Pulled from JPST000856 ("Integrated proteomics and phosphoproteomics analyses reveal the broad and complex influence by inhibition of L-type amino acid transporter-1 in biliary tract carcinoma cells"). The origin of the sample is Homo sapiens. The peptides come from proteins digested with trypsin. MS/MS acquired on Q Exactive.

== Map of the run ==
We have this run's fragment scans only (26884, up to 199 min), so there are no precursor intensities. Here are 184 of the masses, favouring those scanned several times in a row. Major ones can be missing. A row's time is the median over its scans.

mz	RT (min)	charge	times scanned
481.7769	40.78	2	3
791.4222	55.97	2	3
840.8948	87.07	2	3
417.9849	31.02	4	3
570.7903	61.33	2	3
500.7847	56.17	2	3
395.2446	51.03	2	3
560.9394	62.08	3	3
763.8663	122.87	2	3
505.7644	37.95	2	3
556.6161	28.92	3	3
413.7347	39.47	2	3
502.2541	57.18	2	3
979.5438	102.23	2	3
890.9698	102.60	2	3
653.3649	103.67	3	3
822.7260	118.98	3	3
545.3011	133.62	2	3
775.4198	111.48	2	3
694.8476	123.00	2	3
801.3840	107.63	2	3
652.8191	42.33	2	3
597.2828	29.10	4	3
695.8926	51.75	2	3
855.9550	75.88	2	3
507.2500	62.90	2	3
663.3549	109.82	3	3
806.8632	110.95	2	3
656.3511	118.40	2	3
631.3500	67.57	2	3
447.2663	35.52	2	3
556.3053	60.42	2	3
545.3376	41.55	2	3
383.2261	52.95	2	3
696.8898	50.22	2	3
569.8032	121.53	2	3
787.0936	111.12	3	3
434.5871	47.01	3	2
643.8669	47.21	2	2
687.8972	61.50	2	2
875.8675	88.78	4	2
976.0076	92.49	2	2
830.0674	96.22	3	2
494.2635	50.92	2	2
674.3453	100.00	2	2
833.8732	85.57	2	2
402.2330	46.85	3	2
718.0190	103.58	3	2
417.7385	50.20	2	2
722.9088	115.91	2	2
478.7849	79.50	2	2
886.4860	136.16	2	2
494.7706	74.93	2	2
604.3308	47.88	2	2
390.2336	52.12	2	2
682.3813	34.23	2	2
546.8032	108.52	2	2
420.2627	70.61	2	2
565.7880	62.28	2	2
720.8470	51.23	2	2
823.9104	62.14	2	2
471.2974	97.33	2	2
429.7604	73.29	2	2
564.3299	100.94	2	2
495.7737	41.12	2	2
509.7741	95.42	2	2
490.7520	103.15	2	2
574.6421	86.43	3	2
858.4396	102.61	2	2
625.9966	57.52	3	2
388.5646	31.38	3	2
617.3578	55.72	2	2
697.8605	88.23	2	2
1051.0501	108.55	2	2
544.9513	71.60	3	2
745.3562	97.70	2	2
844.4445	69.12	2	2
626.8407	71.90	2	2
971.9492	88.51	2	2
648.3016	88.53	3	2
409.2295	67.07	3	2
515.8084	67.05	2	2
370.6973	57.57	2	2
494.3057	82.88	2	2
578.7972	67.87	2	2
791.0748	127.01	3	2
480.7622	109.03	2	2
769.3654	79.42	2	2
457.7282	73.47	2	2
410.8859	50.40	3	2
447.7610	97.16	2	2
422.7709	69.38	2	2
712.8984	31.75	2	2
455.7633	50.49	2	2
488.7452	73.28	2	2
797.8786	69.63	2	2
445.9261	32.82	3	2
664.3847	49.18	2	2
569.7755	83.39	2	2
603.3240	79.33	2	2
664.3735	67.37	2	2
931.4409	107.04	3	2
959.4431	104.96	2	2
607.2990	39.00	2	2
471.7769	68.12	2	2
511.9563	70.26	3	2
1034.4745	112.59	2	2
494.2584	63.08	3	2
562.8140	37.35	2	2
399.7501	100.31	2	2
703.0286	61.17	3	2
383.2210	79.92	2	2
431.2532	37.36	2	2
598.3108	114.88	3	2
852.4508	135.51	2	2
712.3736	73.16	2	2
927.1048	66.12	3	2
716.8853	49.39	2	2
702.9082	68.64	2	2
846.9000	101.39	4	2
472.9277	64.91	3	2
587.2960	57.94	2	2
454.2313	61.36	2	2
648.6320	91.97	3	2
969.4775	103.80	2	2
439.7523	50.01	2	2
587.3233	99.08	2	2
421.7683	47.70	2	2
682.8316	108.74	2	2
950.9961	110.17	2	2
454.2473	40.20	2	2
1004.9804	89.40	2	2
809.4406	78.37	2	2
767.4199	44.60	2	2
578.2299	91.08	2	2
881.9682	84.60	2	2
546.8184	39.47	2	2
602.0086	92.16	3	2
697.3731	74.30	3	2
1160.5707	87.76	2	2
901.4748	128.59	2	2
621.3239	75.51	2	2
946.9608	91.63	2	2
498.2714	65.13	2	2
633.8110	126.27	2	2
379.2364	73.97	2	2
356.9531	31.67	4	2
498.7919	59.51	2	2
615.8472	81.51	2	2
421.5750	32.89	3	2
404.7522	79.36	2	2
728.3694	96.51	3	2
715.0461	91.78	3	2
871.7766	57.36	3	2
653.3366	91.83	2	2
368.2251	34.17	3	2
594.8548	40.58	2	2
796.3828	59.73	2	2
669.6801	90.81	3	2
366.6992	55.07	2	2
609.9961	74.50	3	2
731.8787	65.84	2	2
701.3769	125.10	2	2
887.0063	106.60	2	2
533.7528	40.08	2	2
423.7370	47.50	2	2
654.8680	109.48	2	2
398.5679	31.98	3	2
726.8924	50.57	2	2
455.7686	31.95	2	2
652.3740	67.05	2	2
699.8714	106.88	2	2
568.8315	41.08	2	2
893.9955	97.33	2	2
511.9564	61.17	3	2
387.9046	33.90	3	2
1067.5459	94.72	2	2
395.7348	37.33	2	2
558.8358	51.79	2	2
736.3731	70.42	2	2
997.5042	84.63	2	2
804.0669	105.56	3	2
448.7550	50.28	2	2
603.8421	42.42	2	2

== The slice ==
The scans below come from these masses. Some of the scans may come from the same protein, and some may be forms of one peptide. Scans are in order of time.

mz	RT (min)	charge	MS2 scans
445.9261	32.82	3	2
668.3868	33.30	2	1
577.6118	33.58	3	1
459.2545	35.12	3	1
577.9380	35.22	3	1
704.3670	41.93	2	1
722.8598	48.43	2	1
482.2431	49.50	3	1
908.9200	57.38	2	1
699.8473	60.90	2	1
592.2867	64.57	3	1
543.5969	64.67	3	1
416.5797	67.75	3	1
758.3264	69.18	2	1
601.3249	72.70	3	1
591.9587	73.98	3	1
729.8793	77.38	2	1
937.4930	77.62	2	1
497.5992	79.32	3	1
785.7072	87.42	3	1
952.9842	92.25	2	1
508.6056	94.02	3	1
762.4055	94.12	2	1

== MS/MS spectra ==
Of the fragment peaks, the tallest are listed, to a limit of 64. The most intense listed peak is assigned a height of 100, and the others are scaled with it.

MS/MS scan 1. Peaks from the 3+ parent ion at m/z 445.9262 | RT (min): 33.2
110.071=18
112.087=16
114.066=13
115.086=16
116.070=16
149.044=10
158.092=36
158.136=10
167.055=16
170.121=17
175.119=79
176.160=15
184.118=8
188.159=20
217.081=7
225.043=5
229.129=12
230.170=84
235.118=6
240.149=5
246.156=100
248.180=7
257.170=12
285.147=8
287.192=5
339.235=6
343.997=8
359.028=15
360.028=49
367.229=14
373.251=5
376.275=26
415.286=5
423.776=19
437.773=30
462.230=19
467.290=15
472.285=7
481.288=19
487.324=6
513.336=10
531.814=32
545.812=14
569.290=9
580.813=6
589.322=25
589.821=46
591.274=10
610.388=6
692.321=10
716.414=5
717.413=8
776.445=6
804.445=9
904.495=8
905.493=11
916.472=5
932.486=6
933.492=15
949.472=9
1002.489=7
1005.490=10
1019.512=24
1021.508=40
Possible sequences:
#1 (+229.16)-GK(+229.16)TESEAR - 99%
Protein: Small ribosomal subunit protein mS34 (MRPS34, P82930)
Ions assigned: 112.087 -> imm. R-17, 158.092 -> y1-17, 175.119 -> y1, 229.129 -> y2-17, 230.170 -> tag ion, 246.156 -> y2, 287.192 -> b1, 373.251 -> b3(2+), 437.773 -> b4(2+), 462.230 -> y4, 472.285 -> b5-18(2+), 481.288 -> b5(2+), 545.812 -> b6(2+), 591.274 -> y5, 692.321 -> y6

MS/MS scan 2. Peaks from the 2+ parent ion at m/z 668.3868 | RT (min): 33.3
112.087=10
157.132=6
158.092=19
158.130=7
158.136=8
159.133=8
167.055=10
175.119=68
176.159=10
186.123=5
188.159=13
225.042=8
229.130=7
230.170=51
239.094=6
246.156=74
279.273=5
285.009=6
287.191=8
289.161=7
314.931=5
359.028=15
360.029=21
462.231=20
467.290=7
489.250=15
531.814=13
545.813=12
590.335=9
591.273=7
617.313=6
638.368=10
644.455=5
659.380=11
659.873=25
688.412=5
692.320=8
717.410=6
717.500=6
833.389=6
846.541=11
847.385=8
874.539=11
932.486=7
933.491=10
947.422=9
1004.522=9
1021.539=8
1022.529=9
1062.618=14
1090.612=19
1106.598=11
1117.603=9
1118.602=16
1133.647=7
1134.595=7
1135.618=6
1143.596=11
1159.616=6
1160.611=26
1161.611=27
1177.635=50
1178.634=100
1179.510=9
The same neutral mass as scan 1, at another charge and at about the same time. The peaks in common include that scan's b1, b6(2+), y1, y2, y4, y5 and y6.
Possible sequences:
#1 (+229.16)-GK(+229.16)TESEAR - 98%
Protein: Small ribosomal subunit protein mS34 (MRPS34, P82930)
Ions assigned: 112.087 -> imm. R-17, 158.092 -> y1-17, 175.119 -> y1, 229.130 -> y2-17, 230.170 -> tag ion, 246.156 -> y2, 287.191 -> b1, 462.231 -> y4, 545.813 -> b6(2+), 591.273 -> y5, 644.455 -> b2, 659.380 -> p-18(2+), 659.873 -> p-17(2+), 692.320 -> y6, 717.500 -> a3, 846.541 -> a4, 874.539 -> b4, 1062.618 -> a6, 1090.612 -> b6

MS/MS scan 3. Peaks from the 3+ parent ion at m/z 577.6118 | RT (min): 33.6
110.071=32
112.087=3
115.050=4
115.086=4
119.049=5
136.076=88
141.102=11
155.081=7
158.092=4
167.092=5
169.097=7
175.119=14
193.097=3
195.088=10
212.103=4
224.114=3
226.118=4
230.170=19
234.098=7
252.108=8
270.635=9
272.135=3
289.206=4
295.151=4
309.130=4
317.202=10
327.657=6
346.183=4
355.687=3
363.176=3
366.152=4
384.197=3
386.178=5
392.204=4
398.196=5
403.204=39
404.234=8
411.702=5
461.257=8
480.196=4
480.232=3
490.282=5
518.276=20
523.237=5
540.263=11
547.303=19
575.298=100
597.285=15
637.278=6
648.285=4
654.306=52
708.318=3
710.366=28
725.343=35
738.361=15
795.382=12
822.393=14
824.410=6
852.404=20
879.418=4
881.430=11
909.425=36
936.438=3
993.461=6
Possible sequences:
#1 (+229.16)-SSGGGYGGGPAGGHGGNR - 99%
Protein: ATP-dependent DNA/RNA helicase DHX36 (DHX36, Q9H2U1)
Ions assigned: 110.071 -> imm. H, 112.087 -> imm. R-17, 115.050 -> internal GG, 136.076 -> imm. Y, 141.102 -> internal PA-28, 155.081 -> internal GP, 158.092 -> y1-17, 167.092 -> internal GH-28, 169.097 -> internal PA, 175.119 -> y1, 195.088 -> internal GH, 212.103 -> internal GGP, 226.118 -> internal GPA, 230.170 -> tag ion, 252.108 -> internal GGH, 270.635 -> y5(2+), 272.135 -> y2-17, 289.206 -> a1, 309.130 -> internal GGHG, 317.202 -> b1, 327.657 -> y7(2+), 346.183 -> y3, 363.176 -> y8(2+), 366.152 -> internal HGGN, 386.178 -> y4-17, 403.204 -> y4, 404.234 -> b2, 411.702 -> y9(2+), 461.257 -> b3, 490.282 -> a4, 518.276 -> b4, 523.237 -> y5-17, 540.263 -> y5, 547.303 -> a5, 575.298 -> b5, 597.285 -> y6, 637.278 -> y7-17, 654.306 -> y7, 708.318 -> y8-17, 710.366 -> a6, 725.343 -> y8, 738.361 -> b6, 795.382 -> b7, 822.393 -> y9, 824.410 -> a8, 852.404 -> b8, 879.418 -> y10, 881.430 -> a9, 909.425 -> b9, 936.438 -> y11, 993.461 -> y12

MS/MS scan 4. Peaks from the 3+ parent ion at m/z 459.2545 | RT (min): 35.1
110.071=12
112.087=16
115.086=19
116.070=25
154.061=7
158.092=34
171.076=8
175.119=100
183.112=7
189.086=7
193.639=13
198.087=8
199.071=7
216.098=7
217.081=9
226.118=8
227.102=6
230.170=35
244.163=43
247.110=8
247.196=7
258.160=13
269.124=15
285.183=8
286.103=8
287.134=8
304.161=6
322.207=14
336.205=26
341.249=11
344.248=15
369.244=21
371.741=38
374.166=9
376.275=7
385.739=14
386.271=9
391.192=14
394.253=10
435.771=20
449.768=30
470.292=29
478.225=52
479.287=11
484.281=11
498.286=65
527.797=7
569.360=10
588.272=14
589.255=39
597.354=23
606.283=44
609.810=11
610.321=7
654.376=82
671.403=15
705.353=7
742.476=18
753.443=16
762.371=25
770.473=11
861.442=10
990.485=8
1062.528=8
Possible sequences:
#1 (+229.16)-REVGVQSSER - 99%
Protein: Nuclear speckle splicing regulatory protein 1 (NSRP1, Q9H0G5)
Ions assigned: 112.087 -> imm. R-17, 158.092 -> y1-17, 175.119 -> y1, 189.086 -> internal SE-28, 193.639 -> b1(2+), 198.087 -> internal QS-18, 199.071 -> internal SE-18, 216.098 -> internal QS, 217.081 -> internal SE, 230.170 -> tag ion, 258.160 -> b2(2+), 287.134 -> y2-17, 304.161 -> y2, 336.205 -> b4(2+), 374.166 -> y3-17, 385.739 -> b5(2+), 386.271 -> b1, 391.192 -> y3, 449.768 -> b6(2+), 478.225 -> y4, 484.281 -> b7-18(2+), 498.286 -> b2-17, 527.797 -> b8-18(2+), 588.272 -> y5-18, 589.255 -> y5-17, 597.354 -> b3-17, 606.283 -> y5, 654.376 -> b4-17, 671.403 -> b4, 705.353 -> y6, 742.476 -> a5, 753.443 -> b5-17, 762.371 -> y7, 770.473 -> b5, 861.442 -> y8, 990.485 -> y9

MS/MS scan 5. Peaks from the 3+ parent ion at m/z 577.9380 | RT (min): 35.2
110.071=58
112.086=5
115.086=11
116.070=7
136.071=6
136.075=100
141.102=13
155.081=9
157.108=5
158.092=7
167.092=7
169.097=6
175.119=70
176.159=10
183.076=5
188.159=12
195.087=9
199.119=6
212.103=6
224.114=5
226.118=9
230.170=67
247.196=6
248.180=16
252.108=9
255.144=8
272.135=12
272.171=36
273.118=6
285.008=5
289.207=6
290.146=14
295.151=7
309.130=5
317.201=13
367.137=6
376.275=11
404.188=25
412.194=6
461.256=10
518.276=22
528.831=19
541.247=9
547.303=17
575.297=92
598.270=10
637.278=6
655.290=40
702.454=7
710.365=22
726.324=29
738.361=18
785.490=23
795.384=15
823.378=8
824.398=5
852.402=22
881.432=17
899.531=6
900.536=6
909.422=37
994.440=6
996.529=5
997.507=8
Compared with scan 3, this peptide measures about 0.98 Da heavier. Shared peaks include that scan's b3, b4, b5, b6, b7, b8, b9 and y1. Shifted by that mass: that scan's y4 to 404.188, y5 to 541.247, y6 to 598.270, y7 to 655.290, y8 to 726.324.
Possible sequences:
#1 (+229.16)-SSGGGYGGGPAGGHGGN(+0.98)R - 98%
Protein: ATP-dependent DNA/RNA helicase DHX36 (DHX36, Q9H2U1)
Ions assigned: 110.071 -> imm. H, 112.086 -> imm. R-17, 136.075 -> imm. Y, 141.102 -> internal PA-28, 155.081 -> internal GP, 157.108 -> y1-18, 158.092 -> y1-17, 167.092 -> internal GH-28, 169.097 -> internal PA, 175.119 -> y1, 195.087 -> internal GH, 212.103 -> internal GGP, 226.118 -> internal GPA, 230.170 -> tag ion, 252.108 -> internal GGH, 272.135 -> y2-18, 273.118 -> y2-17, 289.207 -> a1, 290.146 -> y2, 309.130 -> internal GGHG, 317.201 -> b1, 367.137 -> internal HGGN(+0.98), 404.188 -> y4, 412.194 -> y9(2+), 461.256 -> b3, 518.276 -> b4, 541.247 -> y5, 547.303 -> a5, 575.297 -> b5, 598.270 -> y6, 655.290 -> y7, 710.365 -> a6, 726.324 -> y8, 738.361 -> b6, 795.384 -> b7, 823.378 -> y9, 852.402 -> b8, 881.432 -> a9, 909.422 -> b9, 994.440 -> y12

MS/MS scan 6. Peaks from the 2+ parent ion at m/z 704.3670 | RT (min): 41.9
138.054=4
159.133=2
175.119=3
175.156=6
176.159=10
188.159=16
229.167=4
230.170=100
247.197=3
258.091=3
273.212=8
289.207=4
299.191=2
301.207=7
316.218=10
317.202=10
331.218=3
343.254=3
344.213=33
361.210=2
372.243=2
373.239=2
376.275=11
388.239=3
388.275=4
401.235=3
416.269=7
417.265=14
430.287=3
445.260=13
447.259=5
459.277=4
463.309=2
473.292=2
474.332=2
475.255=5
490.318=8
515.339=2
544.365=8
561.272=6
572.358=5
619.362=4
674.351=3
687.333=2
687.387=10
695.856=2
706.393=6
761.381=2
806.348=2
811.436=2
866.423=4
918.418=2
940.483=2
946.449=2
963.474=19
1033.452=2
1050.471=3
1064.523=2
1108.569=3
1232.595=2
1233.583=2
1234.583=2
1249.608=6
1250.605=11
Possible sequences:
#1 (+229.16)-NTPC(+57.02)SENK(+229.16) - 99%
Protein: ATP-dependent DNA/RNA helicase DHX36 (DHX36, Q9H2U1)
Ions assigned: 230.170 -> tag ion, 316.218 -> a1, 344.213 -> b1, 376.275 -> y1, 417.265 -> a2, 445.260 -> b2, 473.292 -> y2-17, 490.318 -> y2, 619.362 -> y3, 695.856 -> p-17(2+), 706.393 -> y4, 866.423 -> y5, 918.418 -> b6, 946.449 -> y6-17, 963.474 -> y6, 1064.523 -> y7

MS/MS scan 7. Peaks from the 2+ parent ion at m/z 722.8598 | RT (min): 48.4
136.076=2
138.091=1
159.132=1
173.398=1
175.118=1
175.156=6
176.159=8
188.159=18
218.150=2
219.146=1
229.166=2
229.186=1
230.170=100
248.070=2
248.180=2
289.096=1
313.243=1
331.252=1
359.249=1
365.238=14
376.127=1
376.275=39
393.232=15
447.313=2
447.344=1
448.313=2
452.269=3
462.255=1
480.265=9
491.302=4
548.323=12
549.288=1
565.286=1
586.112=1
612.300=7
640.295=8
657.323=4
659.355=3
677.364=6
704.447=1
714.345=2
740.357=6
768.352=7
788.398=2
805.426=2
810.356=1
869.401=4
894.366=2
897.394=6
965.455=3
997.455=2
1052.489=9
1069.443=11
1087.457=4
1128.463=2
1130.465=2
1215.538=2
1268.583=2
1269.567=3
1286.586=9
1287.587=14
Possible sequences:
#1 (+229.16)-YSC(+57.02)QEGDK(+229.16) - 99%
Protein: Protein S100-A2 (S100A2, P29034)
Ions assigned: 136.076 -> imm. Y, 230.170 -> tag ion, 248.070 -> internal SC(+57.02), 289.096 -> internal C(+57.02)Q, 359.249 -> y1-17, 365.238 -> a1, 376.127 -> internal SC(+57.02)Q, 376.275 -> y1, 393.232 -> b1, 452.269 -> a2, 462.255 -> b2-18, 480.265 -> b2, 491.302 -> y2, 548.323 -> y3, 612.300 -> a3, 640.295 -> b3, 659.355 -> y4-18, 677.364 -> y4, 714.345 -> p-17(2+), 740.357 -> a4, 768.352 -> b4, 788.398 -> y5-17, 805.426 -> y5, 869.401 -> a5, 897.394 -> b5, 965.455 -> y6, 1052.489 -> y7, 1069.443 -> b7

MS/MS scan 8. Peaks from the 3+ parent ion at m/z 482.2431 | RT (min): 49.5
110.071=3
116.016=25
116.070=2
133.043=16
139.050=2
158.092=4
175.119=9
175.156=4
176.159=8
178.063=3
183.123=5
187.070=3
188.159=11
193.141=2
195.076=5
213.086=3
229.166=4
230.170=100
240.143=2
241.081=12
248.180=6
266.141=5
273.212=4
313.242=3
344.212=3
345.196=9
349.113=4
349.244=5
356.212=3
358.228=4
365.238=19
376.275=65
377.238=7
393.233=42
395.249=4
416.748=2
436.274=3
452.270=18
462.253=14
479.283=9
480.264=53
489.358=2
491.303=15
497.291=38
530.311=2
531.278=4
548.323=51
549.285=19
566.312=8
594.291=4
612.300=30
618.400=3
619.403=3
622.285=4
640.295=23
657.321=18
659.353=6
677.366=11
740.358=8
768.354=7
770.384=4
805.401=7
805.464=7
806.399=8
Same neutral mass as scan 7, at another charge. The peaks in common include scan 7's b1, b2, b3, b4, y1, y2, y3 and y4.
Possible sequences:
#1 (+229.16)-YSC(+57.02)QEGDK(+229.16) - 99%
Protein: Protein S100-A2 (S100A2, P29034)
Ions assigned: 133.043 -> imm. C(cam), 187.070 -> internal EG, 230.170 -> tag ion, 365.238 -> a1, 376.275 -> y1, 393.233 -> b1, 452.270 -> a2, 462.253 -> b2-18, 480.264 -> b2, 491.303 -> y2, 530.311 -> y3-18, 548.323 -> y3, 612.300 -> a3, 622.285 -> b3-18, 640.295 -> b3, 659.353 -> y4-18, 677.366 -> y4, 740.358 -> a4, 768.354 -> b4

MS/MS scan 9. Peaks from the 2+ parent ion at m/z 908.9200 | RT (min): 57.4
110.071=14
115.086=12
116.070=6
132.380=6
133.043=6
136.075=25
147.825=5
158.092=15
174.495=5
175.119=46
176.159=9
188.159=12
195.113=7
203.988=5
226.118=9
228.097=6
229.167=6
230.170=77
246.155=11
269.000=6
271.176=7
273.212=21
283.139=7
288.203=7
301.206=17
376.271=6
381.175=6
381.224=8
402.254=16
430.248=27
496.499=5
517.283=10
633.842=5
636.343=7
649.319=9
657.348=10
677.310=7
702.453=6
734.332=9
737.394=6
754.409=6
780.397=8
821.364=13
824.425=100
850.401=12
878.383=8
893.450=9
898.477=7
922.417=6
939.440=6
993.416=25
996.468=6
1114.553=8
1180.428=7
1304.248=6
Possible sequences:
#1 (+229.16)-AESC(+57.02)GSGN(+0.98)STGYQIR - 99%
Protein: ATP-dependent DNA/RNA helicase DHX36 (DHX36, Q9H2U1)
Ions assigned: 133.043 -> imm. C(cam), 136.075 -> imm. Y, 158.092 -> y1-17, 175.119 -> y1, 230.170 -> tag ion, 271.176 -> y2-17, 273.212 -> a1, 288.203 -> y2, 301.206 -> b1, 402.254 -> a2, 430.248 -> b2, 517.283 -> b3, 636.343 -> y5, 649.319 -> a4, 677.310 -> b4, 734.332 -> b5, 737.394 -> y6, 821.364 -> b6, 824.425 -> y7, 878.383 -> b7, 922.417 -> y8-17, 939.440 -> y8, 993.416 -> b8, 996.468 -> y9

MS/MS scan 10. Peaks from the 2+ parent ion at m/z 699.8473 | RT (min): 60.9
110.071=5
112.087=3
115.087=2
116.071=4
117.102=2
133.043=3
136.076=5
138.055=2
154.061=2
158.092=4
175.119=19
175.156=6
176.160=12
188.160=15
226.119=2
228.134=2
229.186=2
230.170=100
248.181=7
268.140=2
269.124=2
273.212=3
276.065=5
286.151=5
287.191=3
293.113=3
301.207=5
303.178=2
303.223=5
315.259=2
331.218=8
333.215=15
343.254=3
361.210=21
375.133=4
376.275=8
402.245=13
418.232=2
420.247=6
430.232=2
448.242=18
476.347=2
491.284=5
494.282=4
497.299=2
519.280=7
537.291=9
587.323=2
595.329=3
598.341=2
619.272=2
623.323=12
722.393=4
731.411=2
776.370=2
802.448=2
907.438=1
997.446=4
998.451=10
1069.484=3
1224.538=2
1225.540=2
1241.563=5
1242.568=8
Possible sequences:
#1 (+229.16)-TYEVC(+57.02)DVQR - 99%
Protein: Ephrin type-B receptor 4 (EPHB4, P54760)
Ions assigned: 112.087 -> imm. R-17, 133.043 -> imm. C(cam), 136.076 -> imm. Y, 158.092 -> y1-17, 175.119 -> y1, 230.170 -> tag ion, 286.151 -> y2-17, 303.178 -> y2, 303.223 -> a1, 331.218 -> b1, 375.133 -> internal VC(+57.02)D, 402.245 -> y3, 494.282 -> b2, 595.329 -> a3, 623.323 -> b3, 722.393 -> b4, 776.370 -> y6, 997.446 -> b6

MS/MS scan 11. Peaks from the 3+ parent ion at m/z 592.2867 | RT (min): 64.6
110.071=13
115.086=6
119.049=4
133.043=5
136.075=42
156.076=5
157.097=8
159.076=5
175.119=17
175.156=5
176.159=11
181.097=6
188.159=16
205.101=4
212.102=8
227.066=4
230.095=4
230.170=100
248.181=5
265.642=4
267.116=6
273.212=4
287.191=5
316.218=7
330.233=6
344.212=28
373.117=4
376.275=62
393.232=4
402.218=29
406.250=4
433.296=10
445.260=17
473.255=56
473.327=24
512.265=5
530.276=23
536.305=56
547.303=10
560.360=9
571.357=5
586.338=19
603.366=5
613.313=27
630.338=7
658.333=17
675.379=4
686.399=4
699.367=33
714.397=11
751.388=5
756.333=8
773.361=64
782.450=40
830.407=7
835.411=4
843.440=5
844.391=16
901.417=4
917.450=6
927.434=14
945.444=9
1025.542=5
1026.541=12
Possible sequences:
#1 (+229.16)-NEGQDATMYC(+57.02)K(+229.16) - 99%
Protein: Neuroplastin (NPTN, Q9Y639)
Ions assigned: 133.043 -> imm. C(cam), 136.075 -> imm. Y, 230.170 -> tag ion, 316.218 -> a1, 344.212 -> b1, 376.275 -> y1, 445.260 -> a2, 473.255 -> b2, 512.265 -> b3-18, 530.276 -> b3, 536.305 -> y2, 630.338 -> a4, 658.333 -> b4, 699.367 -> y3, 756.333 -> b5-17, 773.361 -> b5, 830.407 -> y4, 844.391 -> b6, 917.450 -> a7, 927.434 -> b7-18, 945.444 -> b7

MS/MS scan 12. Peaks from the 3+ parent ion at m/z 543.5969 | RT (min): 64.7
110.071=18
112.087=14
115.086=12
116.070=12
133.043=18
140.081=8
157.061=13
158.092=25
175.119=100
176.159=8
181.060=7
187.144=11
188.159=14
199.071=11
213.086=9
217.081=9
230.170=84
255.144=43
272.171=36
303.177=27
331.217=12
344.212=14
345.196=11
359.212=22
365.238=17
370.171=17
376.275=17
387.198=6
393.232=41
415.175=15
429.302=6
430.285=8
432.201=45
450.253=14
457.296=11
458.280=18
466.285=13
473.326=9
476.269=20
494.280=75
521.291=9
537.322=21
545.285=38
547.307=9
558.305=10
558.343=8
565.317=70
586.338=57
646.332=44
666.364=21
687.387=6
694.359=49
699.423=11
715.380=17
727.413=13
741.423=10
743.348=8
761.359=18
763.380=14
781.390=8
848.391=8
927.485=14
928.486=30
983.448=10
Possible sequences:
#1 (+229.16)-YTAESSDTLC(+57.02)PR - 99%
Protein: Isoleucine--tRNA ligase, mitochondrial (IARS2, Q9NSE4)
Ions assigned: 112.087 -> imm. R-17, 133.043 -> imm. C(cam), 158.092 -> y1-17, 175.119 -> y1, 199.071 -> internal ES-18, 217.081 -> internal ES, 230.170 -> tag ion, 255.144 -> y2-17, 272.171 -> y2, 365.238 -> a1, 393.232 -> b1, 415.175 -> y3-17, 432.201 -> y3, 466.285 -> a2, 476.269 -> b2-18, 494.280 -> b2, 537.322 -> a3, 545.285 -> y4, 547.307 -> b3-18, 565.317 -> b3, 646.332 -> y5, 666.364 -> a4, 694.359 -> b4, 743.348 -> y6-18, 761.359 -> y6, 763.380 -> b5-18, 781.390 -> b5, 848.391 -> y7, 983.448 -> b7

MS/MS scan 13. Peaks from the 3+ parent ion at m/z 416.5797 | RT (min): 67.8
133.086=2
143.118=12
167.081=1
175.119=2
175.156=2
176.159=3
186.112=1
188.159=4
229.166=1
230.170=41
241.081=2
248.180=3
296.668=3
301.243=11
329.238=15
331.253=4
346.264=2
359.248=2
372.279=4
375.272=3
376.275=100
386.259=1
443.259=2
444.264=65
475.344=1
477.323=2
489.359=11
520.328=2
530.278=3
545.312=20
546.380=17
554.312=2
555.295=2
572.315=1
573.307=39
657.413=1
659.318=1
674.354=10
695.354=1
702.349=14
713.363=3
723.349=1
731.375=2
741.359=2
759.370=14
Possible sequences:
#1 (+229.16)-VDEEGLK(+229.16) - 99%
Protein: Protein S100-A2 (S100A2, P29034)
Ions assigned: 230.170 -> tag ion, 301.243 -> a1, 329.238 -> b1, 359.248 -> y1-17, 376.275 -> y1, 444.264 -> b2, 489.359 -> y2, 545.312 -> a3, 546.380 -> y3, 555.295 -> b3-18, 573.307 -> b3, 657.413 -> y4-18, 674.354 -> a4, 702.349 -> b4, 731.375 -> a5, 741.359 -> b5-18, 759.370 -> b5

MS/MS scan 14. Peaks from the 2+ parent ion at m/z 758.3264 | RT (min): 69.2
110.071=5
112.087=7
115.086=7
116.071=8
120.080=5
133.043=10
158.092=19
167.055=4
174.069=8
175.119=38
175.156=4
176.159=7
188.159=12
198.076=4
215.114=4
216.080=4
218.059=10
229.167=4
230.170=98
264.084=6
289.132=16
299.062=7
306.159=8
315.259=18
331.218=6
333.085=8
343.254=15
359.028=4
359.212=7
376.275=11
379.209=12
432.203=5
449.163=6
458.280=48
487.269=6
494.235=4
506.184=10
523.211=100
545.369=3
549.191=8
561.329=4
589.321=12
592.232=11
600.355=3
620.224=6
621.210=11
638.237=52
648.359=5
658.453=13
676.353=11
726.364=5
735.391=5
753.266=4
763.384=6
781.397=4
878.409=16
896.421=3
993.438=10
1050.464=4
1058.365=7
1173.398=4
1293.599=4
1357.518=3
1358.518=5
Possible sequences:
#1 (+229.16)-IDMSSN(+0.98)N(+0.98)GC(+57.02)MR - 99%
Protein: Bifunctional glutamate/proline--tRNA ligase (EPRS1, P07814)
Ions assigned: 112.087 -> imm. R-17, 133.043 -> imm. C(cam), 158.092 -> y1-17, 175.119 -> y1, 218.059 -> internal GC(+57.02), 230.170 -> tag ion, 289.132 -> y2-17, 306.159 -> y2, 315.259 -> a1, 333.085 -> internal N(+0.98)GC(+57.02), 343.254 -> b1, 449.163 -> y3-17, 458.280 -> b2, 506.184 -> y4-17, 523.211 -> y4, 561.329 -> a3, 589.321 -> b3, 621.210 -> y5-17, 638.237 -> y5, 648.359 -> a4, 676.353 -> b4, 735.391 -> a5, 753.266 -> y6, 763.384 -> b5, 878.409 -> b6, 993.438 -> b7, 1050.464 -> b8, 1058.365 -> y9, 1173.398 -> y10

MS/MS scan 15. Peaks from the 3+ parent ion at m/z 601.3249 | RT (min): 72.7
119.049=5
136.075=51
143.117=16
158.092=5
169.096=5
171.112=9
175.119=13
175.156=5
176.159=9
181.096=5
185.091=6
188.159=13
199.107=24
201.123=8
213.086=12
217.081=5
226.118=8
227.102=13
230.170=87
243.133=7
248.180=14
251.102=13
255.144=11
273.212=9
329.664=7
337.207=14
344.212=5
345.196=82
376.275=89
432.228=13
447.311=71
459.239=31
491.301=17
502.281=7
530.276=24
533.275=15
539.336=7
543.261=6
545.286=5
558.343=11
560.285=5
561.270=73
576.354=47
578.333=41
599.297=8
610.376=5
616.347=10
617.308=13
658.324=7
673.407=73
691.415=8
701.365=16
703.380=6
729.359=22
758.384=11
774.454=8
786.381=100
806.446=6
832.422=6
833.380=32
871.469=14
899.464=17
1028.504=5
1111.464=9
Possible sequences:
#1 (+229.16)-N(+0.98)SEPAGLETPEAK(+229.16) - 98%
Protein: Bifunctional glutamate/proline--tRNA ligase (EPRS1, P07814)
Ions assigned: 143.117 -> internal GL-28, 169.096 -> internal PA, 171.112 -> internal GL, 181.096 -> internal TP-18, 199.107 -> internal TP, 217.081 -> internal SE, 226.118 -> internal PAG, 227.102 -> internal EP, 230.170 -> tag ion, 243.133 -> internal LE, 337.207 -> y4(2+), 345.196 -> b1, 376.275 -> y1, 432.228 -> b2, 447.311 -> y2, 533.275 -> a3, 543.261 -> b3-18, 558.343 -> y3-18, 561.270 -> b3, 576.354 -> y3, 658.324 -> b4, 673.407 -> y4, 701.365 -> a5, 729.359 -> b5, 758.384 -> a6, 774.454 -> y5, 786.381 -> b6, 871.469 -> a7, 899.464 -> b7, 1028.504 -> b8

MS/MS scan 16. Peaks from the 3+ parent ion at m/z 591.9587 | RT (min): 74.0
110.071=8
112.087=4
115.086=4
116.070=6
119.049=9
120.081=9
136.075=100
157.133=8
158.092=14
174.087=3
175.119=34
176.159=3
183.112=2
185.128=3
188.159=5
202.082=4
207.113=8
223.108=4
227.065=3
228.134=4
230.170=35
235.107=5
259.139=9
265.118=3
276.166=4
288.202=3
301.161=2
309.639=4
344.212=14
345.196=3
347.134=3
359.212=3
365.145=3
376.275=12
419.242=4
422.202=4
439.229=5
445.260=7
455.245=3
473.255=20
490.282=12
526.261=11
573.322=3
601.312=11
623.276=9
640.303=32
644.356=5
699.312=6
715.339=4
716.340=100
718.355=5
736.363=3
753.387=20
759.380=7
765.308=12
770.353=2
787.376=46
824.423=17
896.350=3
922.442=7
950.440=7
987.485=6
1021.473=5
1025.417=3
Possible sequences:
#1 (+229.16)-NEQDAYAINSYTR - 99%
Protein: Acetyl-CoA acetyltransferase, mitochondrial (ACAT1, P24752)
Ions assigned: 112.087 -> imm. R-17, 136.075 -> imm. Y, 157.133 -> internal AI-28, 158.092 -> y1-17, 174.087 -> internal NS-28, 175.119 -> y1, 185.128 -> internal AI, 202.082 -> internal NS, 207.113 -> internal AY-28, 228.134 -> internal IN, 230.170 -> tag ion, 235.107 -> internal AY, 259.139 -> y2-17, 265.118 -> internal YT, 276.166 -> y2, 344.212 -> b1, 347.134 -> internal NSY-18, 365.145 -> internal NSY, 422.202 -> y3-17, 439.229 -> y3, 445.260 -> a2, 455.245 -> b2-18, 473.255 -> b2, 526.261 -> y4, 573.322 -> a3, 601.312 -> b3, 623.276 -> y5-17, 640.303 -> y5, 699.312 -> b4-17, 716.340 -> b4, 736.363 -> y6-17, 753.387 -> y6, 759.380 -> a5, 770.353 -> b5-17, 787.376 -> b5, 824.423 -> y7, 922.442 -> a6, 950.440 -> b6, 987.485 -> y8, 1021.473 -> b7

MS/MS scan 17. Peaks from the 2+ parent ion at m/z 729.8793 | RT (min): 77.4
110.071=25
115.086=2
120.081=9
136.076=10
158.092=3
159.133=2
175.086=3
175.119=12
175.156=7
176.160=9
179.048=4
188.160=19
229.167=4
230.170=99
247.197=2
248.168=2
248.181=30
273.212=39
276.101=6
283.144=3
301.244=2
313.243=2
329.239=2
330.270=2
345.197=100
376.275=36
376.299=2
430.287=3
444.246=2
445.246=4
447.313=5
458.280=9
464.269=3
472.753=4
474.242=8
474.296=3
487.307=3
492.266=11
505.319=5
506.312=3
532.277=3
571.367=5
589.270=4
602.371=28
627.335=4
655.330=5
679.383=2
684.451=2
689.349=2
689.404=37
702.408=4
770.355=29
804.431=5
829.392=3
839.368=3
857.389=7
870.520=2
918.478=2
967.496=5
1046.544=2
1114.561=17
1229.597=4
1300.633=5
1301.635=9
Possible sequences:
#1 (+229.16)-N(+0.98)FYDSPEK(+229.16) - 99%
Protein: NADH dehydrogenase [ubiquinone] 1 beta subcomplex subunit 5, mitochondrial (NDUFB5, O43674)
Ions assigned: 120.081 -> imm. F, 136.076 -> imm. Y, 230.170 -> tag ion, 345.197 -> b1, 376.275 -> y1, 464.269 -> a2, 487.307 -> y2-18, 492.266 -> b2, 505.319 -> y2, 602.371 -> y3, 627.335 -> a3, 655.330 -> b3, 689.404 -> y4, 770.355 -> b4, 804.431 -> y5, 829.392 -> a5, 857.389 -> b5, 967.496 -> y6, 1114.561 -> y7

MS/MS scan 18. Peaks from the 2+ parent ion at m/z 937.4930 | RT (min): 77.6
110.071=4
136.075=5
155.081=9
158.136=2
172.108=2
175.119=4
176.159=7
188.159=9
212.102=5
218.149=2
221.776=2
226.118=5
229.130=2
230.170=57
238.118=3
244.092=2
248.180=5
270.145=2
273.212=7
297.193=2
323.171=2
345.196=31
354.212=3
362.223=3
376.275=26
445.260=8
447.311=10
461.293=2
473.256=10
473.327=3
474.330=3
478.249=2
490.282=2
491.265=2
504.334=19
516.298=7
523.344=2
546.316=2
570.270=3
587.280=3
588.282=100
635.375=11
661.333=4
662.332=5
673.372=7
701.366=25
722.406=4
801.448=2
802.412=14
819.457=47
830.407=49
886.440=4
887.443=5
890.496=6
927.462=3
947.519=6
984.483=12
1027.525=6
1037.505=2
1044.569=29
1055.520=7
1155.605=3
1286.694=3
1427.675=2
Possible sequences:
#1 (+229.16)-DQDLEPGAPSMGAK(+229.16) - 99%
Protein: Bifunctional glutamate/proline--tRNA ligase (EPRS1, P07814)
Ions assigned: 155.081 -> internal PG, 226.118 -> internal PGA, 230.170 -> tag ion, 244.092 -> internal QD, 323.171 -> internal PGAP, 345.196 -> b1, 376.275 -> y1, 445.260 -> a2, 447.311 -> y2, 473.256 -> b2, 504.334 -> y3, 570.270 -> b3-18, 588.282 -> b3, 635.375 -> y4, 673.372 -> a4, 701.366 -> b4, 722.406 -> y5, 801.448 -> y6-18, 802.412 -> a5, 819.457 -> y6, 830.407 -> b5, 890.496 -> y7, 927.462 -> b6, 947.519 -> y8, 984.483 -> b7, 1027.525 -> a8, 1037.505 -> b8-18, 1044.569 -> y9, 1055.520 -> b8, 1155.605 -> y10-18, 1286.694 -> y11, 1427.675 -> b12

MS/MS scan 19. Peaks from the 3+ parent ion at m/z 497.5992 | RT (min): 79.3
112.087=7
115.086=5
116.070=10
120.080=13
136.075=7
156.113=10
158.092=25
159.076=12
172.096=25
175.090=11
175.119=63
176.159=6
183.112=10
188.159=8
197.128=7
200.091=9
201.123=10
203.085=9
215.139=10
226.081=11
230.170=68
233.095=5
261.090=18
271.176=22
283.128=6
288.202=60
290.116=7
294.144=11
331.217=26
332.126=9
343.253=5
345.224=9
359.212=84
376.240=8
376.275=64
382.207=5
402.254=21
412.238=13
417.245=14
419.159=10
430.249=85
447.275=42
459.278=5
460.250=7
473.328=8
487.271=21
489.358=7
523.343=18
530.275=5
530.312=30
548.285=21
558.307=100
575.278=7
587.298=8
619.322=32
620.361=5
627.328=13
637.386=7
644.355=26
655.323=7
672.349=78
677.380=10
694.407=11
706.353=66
Possible sequences:
#1 (+229.16)-EAQNLSAMEIR - 99%
Protein: Isoleucine--tRNA ligase, mitochondrial (IARS2, Q9NSE4)
Ions assigned: 112.087 -> imm. R-17, 158.092 -> y1-17, 159.076 -> internal SA, 175.090 -> internal AM-28, 175.119 -> y1, 183.112 -> internal LS-18, 201.123 -> internal LS, 203.085 -> internal AM, 230.170 -> tag ion, 233.095 -> internal ME-28, 261.090 -> internal ME, 271.176 -> y2-17, 288.202 -> y2, 290.116 -> internal SAM, 331.217 -> a1, 332.126 -> internal AME, 359.212 -> b1, 402.254 -> a2, 412.238 -> b2-18, 417.245 -> y3, 419.159 -> internal SAME, 430.249 -> b2, 530.275 -> y4-18, 530.312 -> a3, 548.285 -> y4, 558.307 -> b3, 619.322 -> y5, 644.355 -> a4, 655.323 -> b4-17, 672.349 -> b4, 706.353 -> y6

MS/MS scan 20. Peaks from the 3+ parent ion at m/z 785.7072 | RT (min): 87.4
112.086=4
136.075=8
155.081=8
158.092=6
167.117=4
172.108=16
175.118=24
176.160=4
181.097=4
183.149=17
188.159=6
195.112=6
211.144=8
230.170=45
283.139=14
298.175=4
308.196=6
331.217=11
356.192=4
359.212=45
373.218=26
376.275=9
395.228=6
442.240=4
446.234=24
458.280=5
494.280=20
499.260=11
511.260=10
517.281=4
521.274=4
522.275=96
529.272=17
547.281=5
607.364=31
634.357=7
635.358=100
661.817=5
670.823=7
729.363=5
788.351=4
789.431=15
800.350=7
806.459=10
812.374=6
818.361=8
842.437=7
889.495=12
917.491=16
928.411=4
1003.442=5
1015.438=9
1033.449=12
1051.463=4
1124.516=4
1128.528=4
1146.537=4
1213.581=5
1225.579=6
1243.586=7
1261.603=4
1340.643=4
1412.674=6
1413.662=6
Possible sequences:
#1 (+229.16)-EYIPGQPPLSQSSDSS(+79.97)PTR - 60%
#2 (+229.16)-EYIPGQPPLSQSS(+79.97)DSSPTR - 15%
#3 (+229.16)-EYIPGQPPLSQS(+79.97)SDSSPTR - 15%
#4 (+229.16)-EYIPGQPPLSQSSDS(+79.97)SPTR - 5%
Protein: Bifunctional glutamate/proline--tRNA ligase (EPRS1, P07814)
Ions assigned for the leading candidate: 112.086 -> imm. R-17, 136.075 -> imm. Y, 155.081 -> internal PG, 158.092 -> y1-17, 167.117 -> internal PP-28, 175.118 -> y1, 183.149 -> internal IP-28, 195.112 -> internal PP, 211.144 -> internal IP, 230.170 -> tag ion, 283.139 -> internal PGQ, 298.175 -> internal PLS, 308.196 -> internal PPL, 331.217 -> a1, 356.192 -> y3-17, 359.212 -> b1, 373.218 -> y3, 395.228 -> internal PPLS, 442.240 -> y4-98, 494.280 -> a2, 522.275 -> b2, 529.272 -> y5-98, 607.364 -> a3, 635.358 -> b3, 670.823 -> y13-98(2+), 789.431 -> b5, 818.361 -> y8-98, 889.495 -> a6, 917.491 -> b6, 1033.449 -> y10-98, 1146.537 -> y11-98, 1243.586 -> y12-98, 1340.643 -> y13-98

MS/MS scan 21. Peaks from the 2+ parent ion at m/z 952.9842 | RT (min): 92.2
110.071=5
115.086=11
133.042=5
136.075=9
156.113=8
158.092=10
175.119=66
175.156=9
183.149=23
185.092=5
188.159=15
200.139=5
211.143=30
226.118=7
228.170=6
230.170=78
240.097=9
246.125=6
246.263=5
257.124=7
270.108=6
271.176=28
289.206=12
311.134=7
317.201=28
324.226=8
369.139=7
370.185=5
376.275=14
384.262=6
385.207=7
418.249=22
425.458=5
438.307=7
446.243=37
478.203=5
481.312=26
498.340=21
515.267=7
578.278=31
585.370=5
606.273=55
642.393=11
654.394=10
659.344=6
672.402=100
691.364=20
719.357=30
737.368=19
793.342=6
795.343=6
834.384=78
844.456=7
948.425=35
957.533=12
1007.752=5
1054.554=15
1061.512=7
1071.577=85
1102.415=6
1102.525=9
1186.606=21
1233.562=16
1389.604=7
Possible sequences:
#1 (+229.16)-SEC(+57.02)LN(+0.98)NIGDSSPLIR - 99%
Protein: Transportin-1 (TNPO1, Q92973)
Ions assigned: 133.042 -> imm. C(cam), 158.092 -> y1-17, 175.119 -> y1, 183.149 -> internal PL-28, 185.092 -> internal SP, 211.143 -> internal PL, 230.170 -> tag ion, 271.176 -> y2-17, 289.206 -> a1, 317.201 -> b1, 324.226 -> internal PLI, 384.262 -> y3-17, 385.207 -> internal SSPL, 418.249 -> a2, 446.243 -> b2, 481.312 -> y4-17, 498.340 -> y4, 578.278 -> a3, 585.370 -> y5, 606.273 -> b3, 654.394 -> y6-18, 672.402 -> y6, 691.364 -> a4, 719.357 -> b4, 834.384 -> b5, 844.456 -> y8, 948.425 -> b6, 957.533 -> y9, 1054.554 -> y10-17, 1061.512 -> b7, 1071.577 -> y10, 1186.606 -> y11, 1233.562 -> b9, 1389.604 -> b11-18

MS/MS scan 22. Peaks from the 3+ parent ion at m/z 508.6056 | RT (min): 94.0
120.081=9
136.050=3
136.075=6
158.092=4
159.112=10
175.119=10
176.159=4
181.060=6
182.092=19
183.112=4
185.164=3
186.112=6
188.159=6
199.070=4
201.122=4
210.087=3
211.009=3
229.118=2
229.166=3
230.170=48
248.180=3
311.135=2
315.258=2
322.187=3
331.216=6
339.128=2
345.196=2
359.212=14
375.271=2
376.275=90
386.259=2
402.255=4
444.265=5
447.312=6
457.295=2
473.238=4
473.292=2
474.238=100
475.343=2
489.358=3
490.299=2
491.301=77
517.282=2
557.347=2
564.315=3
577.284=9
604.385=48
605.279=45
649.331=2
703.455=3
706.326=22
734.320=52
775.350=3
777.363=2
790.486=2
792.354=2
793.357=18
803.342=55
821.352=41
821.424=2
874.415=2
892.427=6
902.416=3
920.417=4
Possible sequences:
#1 (+229.16)-EDMESVLDK(+229.16) - 99%
Protein: Signal recognition particle receptor subunit alpha (SRPRA, P08240)
Ions assigned: 201.122 -> internal LD-28, 229.118 -> internal LD, 230.170 -> tag ion, 331.216 -> a1, 359.212 -> b1, 376.275 -> y1, 473.292 -> y2-18, 474.238 -> b2, 491.301 -> y2, 577.284 -> a3, 604.385 -> y3, 605.279 -> b3, 703.455 -> y4, 706.326 -> a4, 734.320 -> b4, 790.486 -> y5, 793.357 -> a5, 803.342 -> b5-18, 821.352 -> b5, 892.427 -> a6, 902.416 -> b6-18, 920.417 -> b6

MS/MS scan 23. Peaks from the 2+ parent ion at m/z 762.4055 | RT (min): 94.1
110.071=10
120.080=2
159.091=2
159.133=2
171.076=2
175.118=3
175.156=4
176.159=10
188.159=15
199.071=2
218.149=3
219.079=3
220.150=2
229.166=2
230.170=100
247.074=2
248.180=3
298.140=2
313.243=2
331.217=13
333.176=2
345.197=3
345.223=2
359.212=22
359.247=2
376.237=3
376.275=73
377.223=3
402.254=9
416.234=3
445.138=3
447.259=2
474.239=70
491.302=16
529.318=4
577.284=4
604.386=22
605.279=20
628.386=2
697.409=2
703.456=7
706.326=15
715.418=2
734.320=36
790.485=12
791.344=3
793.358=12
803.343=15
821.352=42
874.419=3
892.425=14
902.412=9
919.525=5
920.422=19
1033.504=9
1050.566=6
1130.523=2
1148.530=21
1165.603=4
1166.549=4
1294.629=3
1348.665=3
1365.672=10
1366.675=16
The same neutral mass as scan 22, in a different charge state and at about the same time. The peaks in common include scan 22's b4, b5, b6, y1, y2, y3, y4 and y5.
Possible sequences:
#1 (+229.16)-EDMESVLDK(+229.16) - 99%
Protein: Signal recognition particle receptor subunit alpha (SRPRA, P08240)
Ions assigned: 219.079 -> internal DM-28, 230.170 -> tag ion, 247.074 -> internal DM, 331.217 -> a1, 359.212 -> b1, 359.247 -> y1-17, 376.275 -> y1, 474.239 -> b2, 491.302 -> y2, 577.284 -> a3, 604.386 -> y3, 605.279 -> b3, 703.456 -> y4, 706.326 -> a4, 734.320 -> b4, 790.485 -> y5, 793.358 -> a5, 803.343 -> b5-18, 821.352 -> b5, 892.425 -> a6, 902.412 -> b6-18, 919.525 -> y6, 920.422 -> b6, 1033.504 -> b7, 1050.566 -> y7, 1130.523 -> b8-18, 1148.530 -> b8, 1165.603 -> y8

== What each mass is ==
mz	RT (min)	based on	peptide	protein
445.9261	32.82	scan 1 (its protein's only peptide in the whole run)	(+229.16)-GK(+229.16)TESEAR	MRPS34 (rests on one peptide)
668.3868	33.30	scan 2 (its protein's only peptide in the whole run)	(+229.16)-GK(+229.16)TESEAR	MRPS34 (rests on one peptide)
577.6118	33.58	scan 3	(+229.16)-SSGGGYGGGPAGGHGGNR	DHX36
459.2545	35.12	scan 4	(+229.16)-REVGVQSSER	NSRP1
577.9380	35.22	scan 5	(+229.16)-SSGGGYGGGPAGGHGGN(+0.98)R	DHX36
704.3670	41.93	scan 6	(+229.16)-NTPC(+57.02)SENK(+229.16)	DHX36
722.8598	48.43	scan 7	(+229.16)-YSC(+57.02)QEGDK(+229.16)	S100A2
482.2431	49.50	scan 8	(+229.16)-YSC(+57.02)QEGDK(+229.16)	S100A2
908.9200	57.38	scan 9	(+229.16)-AESC(+57.02)GSGN(+0.98)STGYQIR	DHX36
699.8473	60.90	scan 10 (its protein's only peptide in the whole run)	(+229.16)-TYEVC(+57.02)DVQR	EPHB4 (rests on one peptide)
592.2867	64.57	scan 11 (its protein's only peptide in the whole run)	(+229.16)-NEGQDATMYC(+57.02)K(+229.16)	NPTN (rests on one peptide)
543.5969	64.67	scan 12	(+229.16)-YTAESSDTLC(+57.02)PR	IARS2
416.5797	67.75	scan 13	(+229.16)-VDEEGLK(+229.16)	S100A2
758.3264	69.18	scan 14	(+229.16)-IDMSSN(+0.98)N(+0.98)GC(+57.02)MR	EPRS1
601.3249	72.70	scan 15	(+229.16)-N(+0.98)SEPAGLETPEAK(+229.16)	EPRS1
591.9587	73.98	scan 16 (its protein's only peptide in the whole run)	(+229.16)-NEQDAYAINSYTR	ACAT1 (rests on one peptide)
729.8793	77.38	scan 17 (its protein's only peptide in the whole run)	(+229.16)-N(+0.98)FYDSPEK(+229.16)	NDUFB5 (rests on one peptide)
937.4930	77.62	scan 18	(+229.16)-DQDLEPGAPSMGAK(+229.16)	EPRS1
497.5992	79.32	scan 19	(+229.16)-EAQNLSAMEIR	IARS2
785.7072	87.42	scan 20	(+229.16)-EYIPGQPPLSQSSDSS(+79.97)PTR (site uncertain)	EPRS1
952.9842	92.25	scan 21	(+229.16)-SEC(+57.02)LN(+0.98)NIGDSSPLIR	TNPO1
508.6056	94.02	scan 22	(+229.16)-EDMESVLDK(+229.16)	SRPRA
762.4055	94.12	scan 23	(+229.16)-EDMESVLDK(+229.16)	SRPRA

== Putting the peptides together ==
- Scans 3, 5, 6 and 9: 3 peptides of ATP-dependent DNA/RNA helicase DHX36 (DHX36, Q9H2U1). These scans cover residues 17-34, 132-139 and 281-295 of its 1008 residues.
- Scans 7, 8 and 13: 2 peptides of Protein S100-A2 (S100A2, P29034). These scans cover residues 20-27 and 51-57 of its 98 residues.
- Scans 12 and 19: 2 peptides of Isoleucine--tRNA ligase, mitochondrial (IARS2, Q9NSE4). These scans cover residues 171-181 and 993-1004 of its 1012 residues.
- Scans 14, 15, 18 and 20: 4 peptides of Bifunctional glutamate/proline--tRNA ligase (EPRS1, P07814). These scans cover residues 342-352, 871-902 and 1464-1477 of its 1512 residues.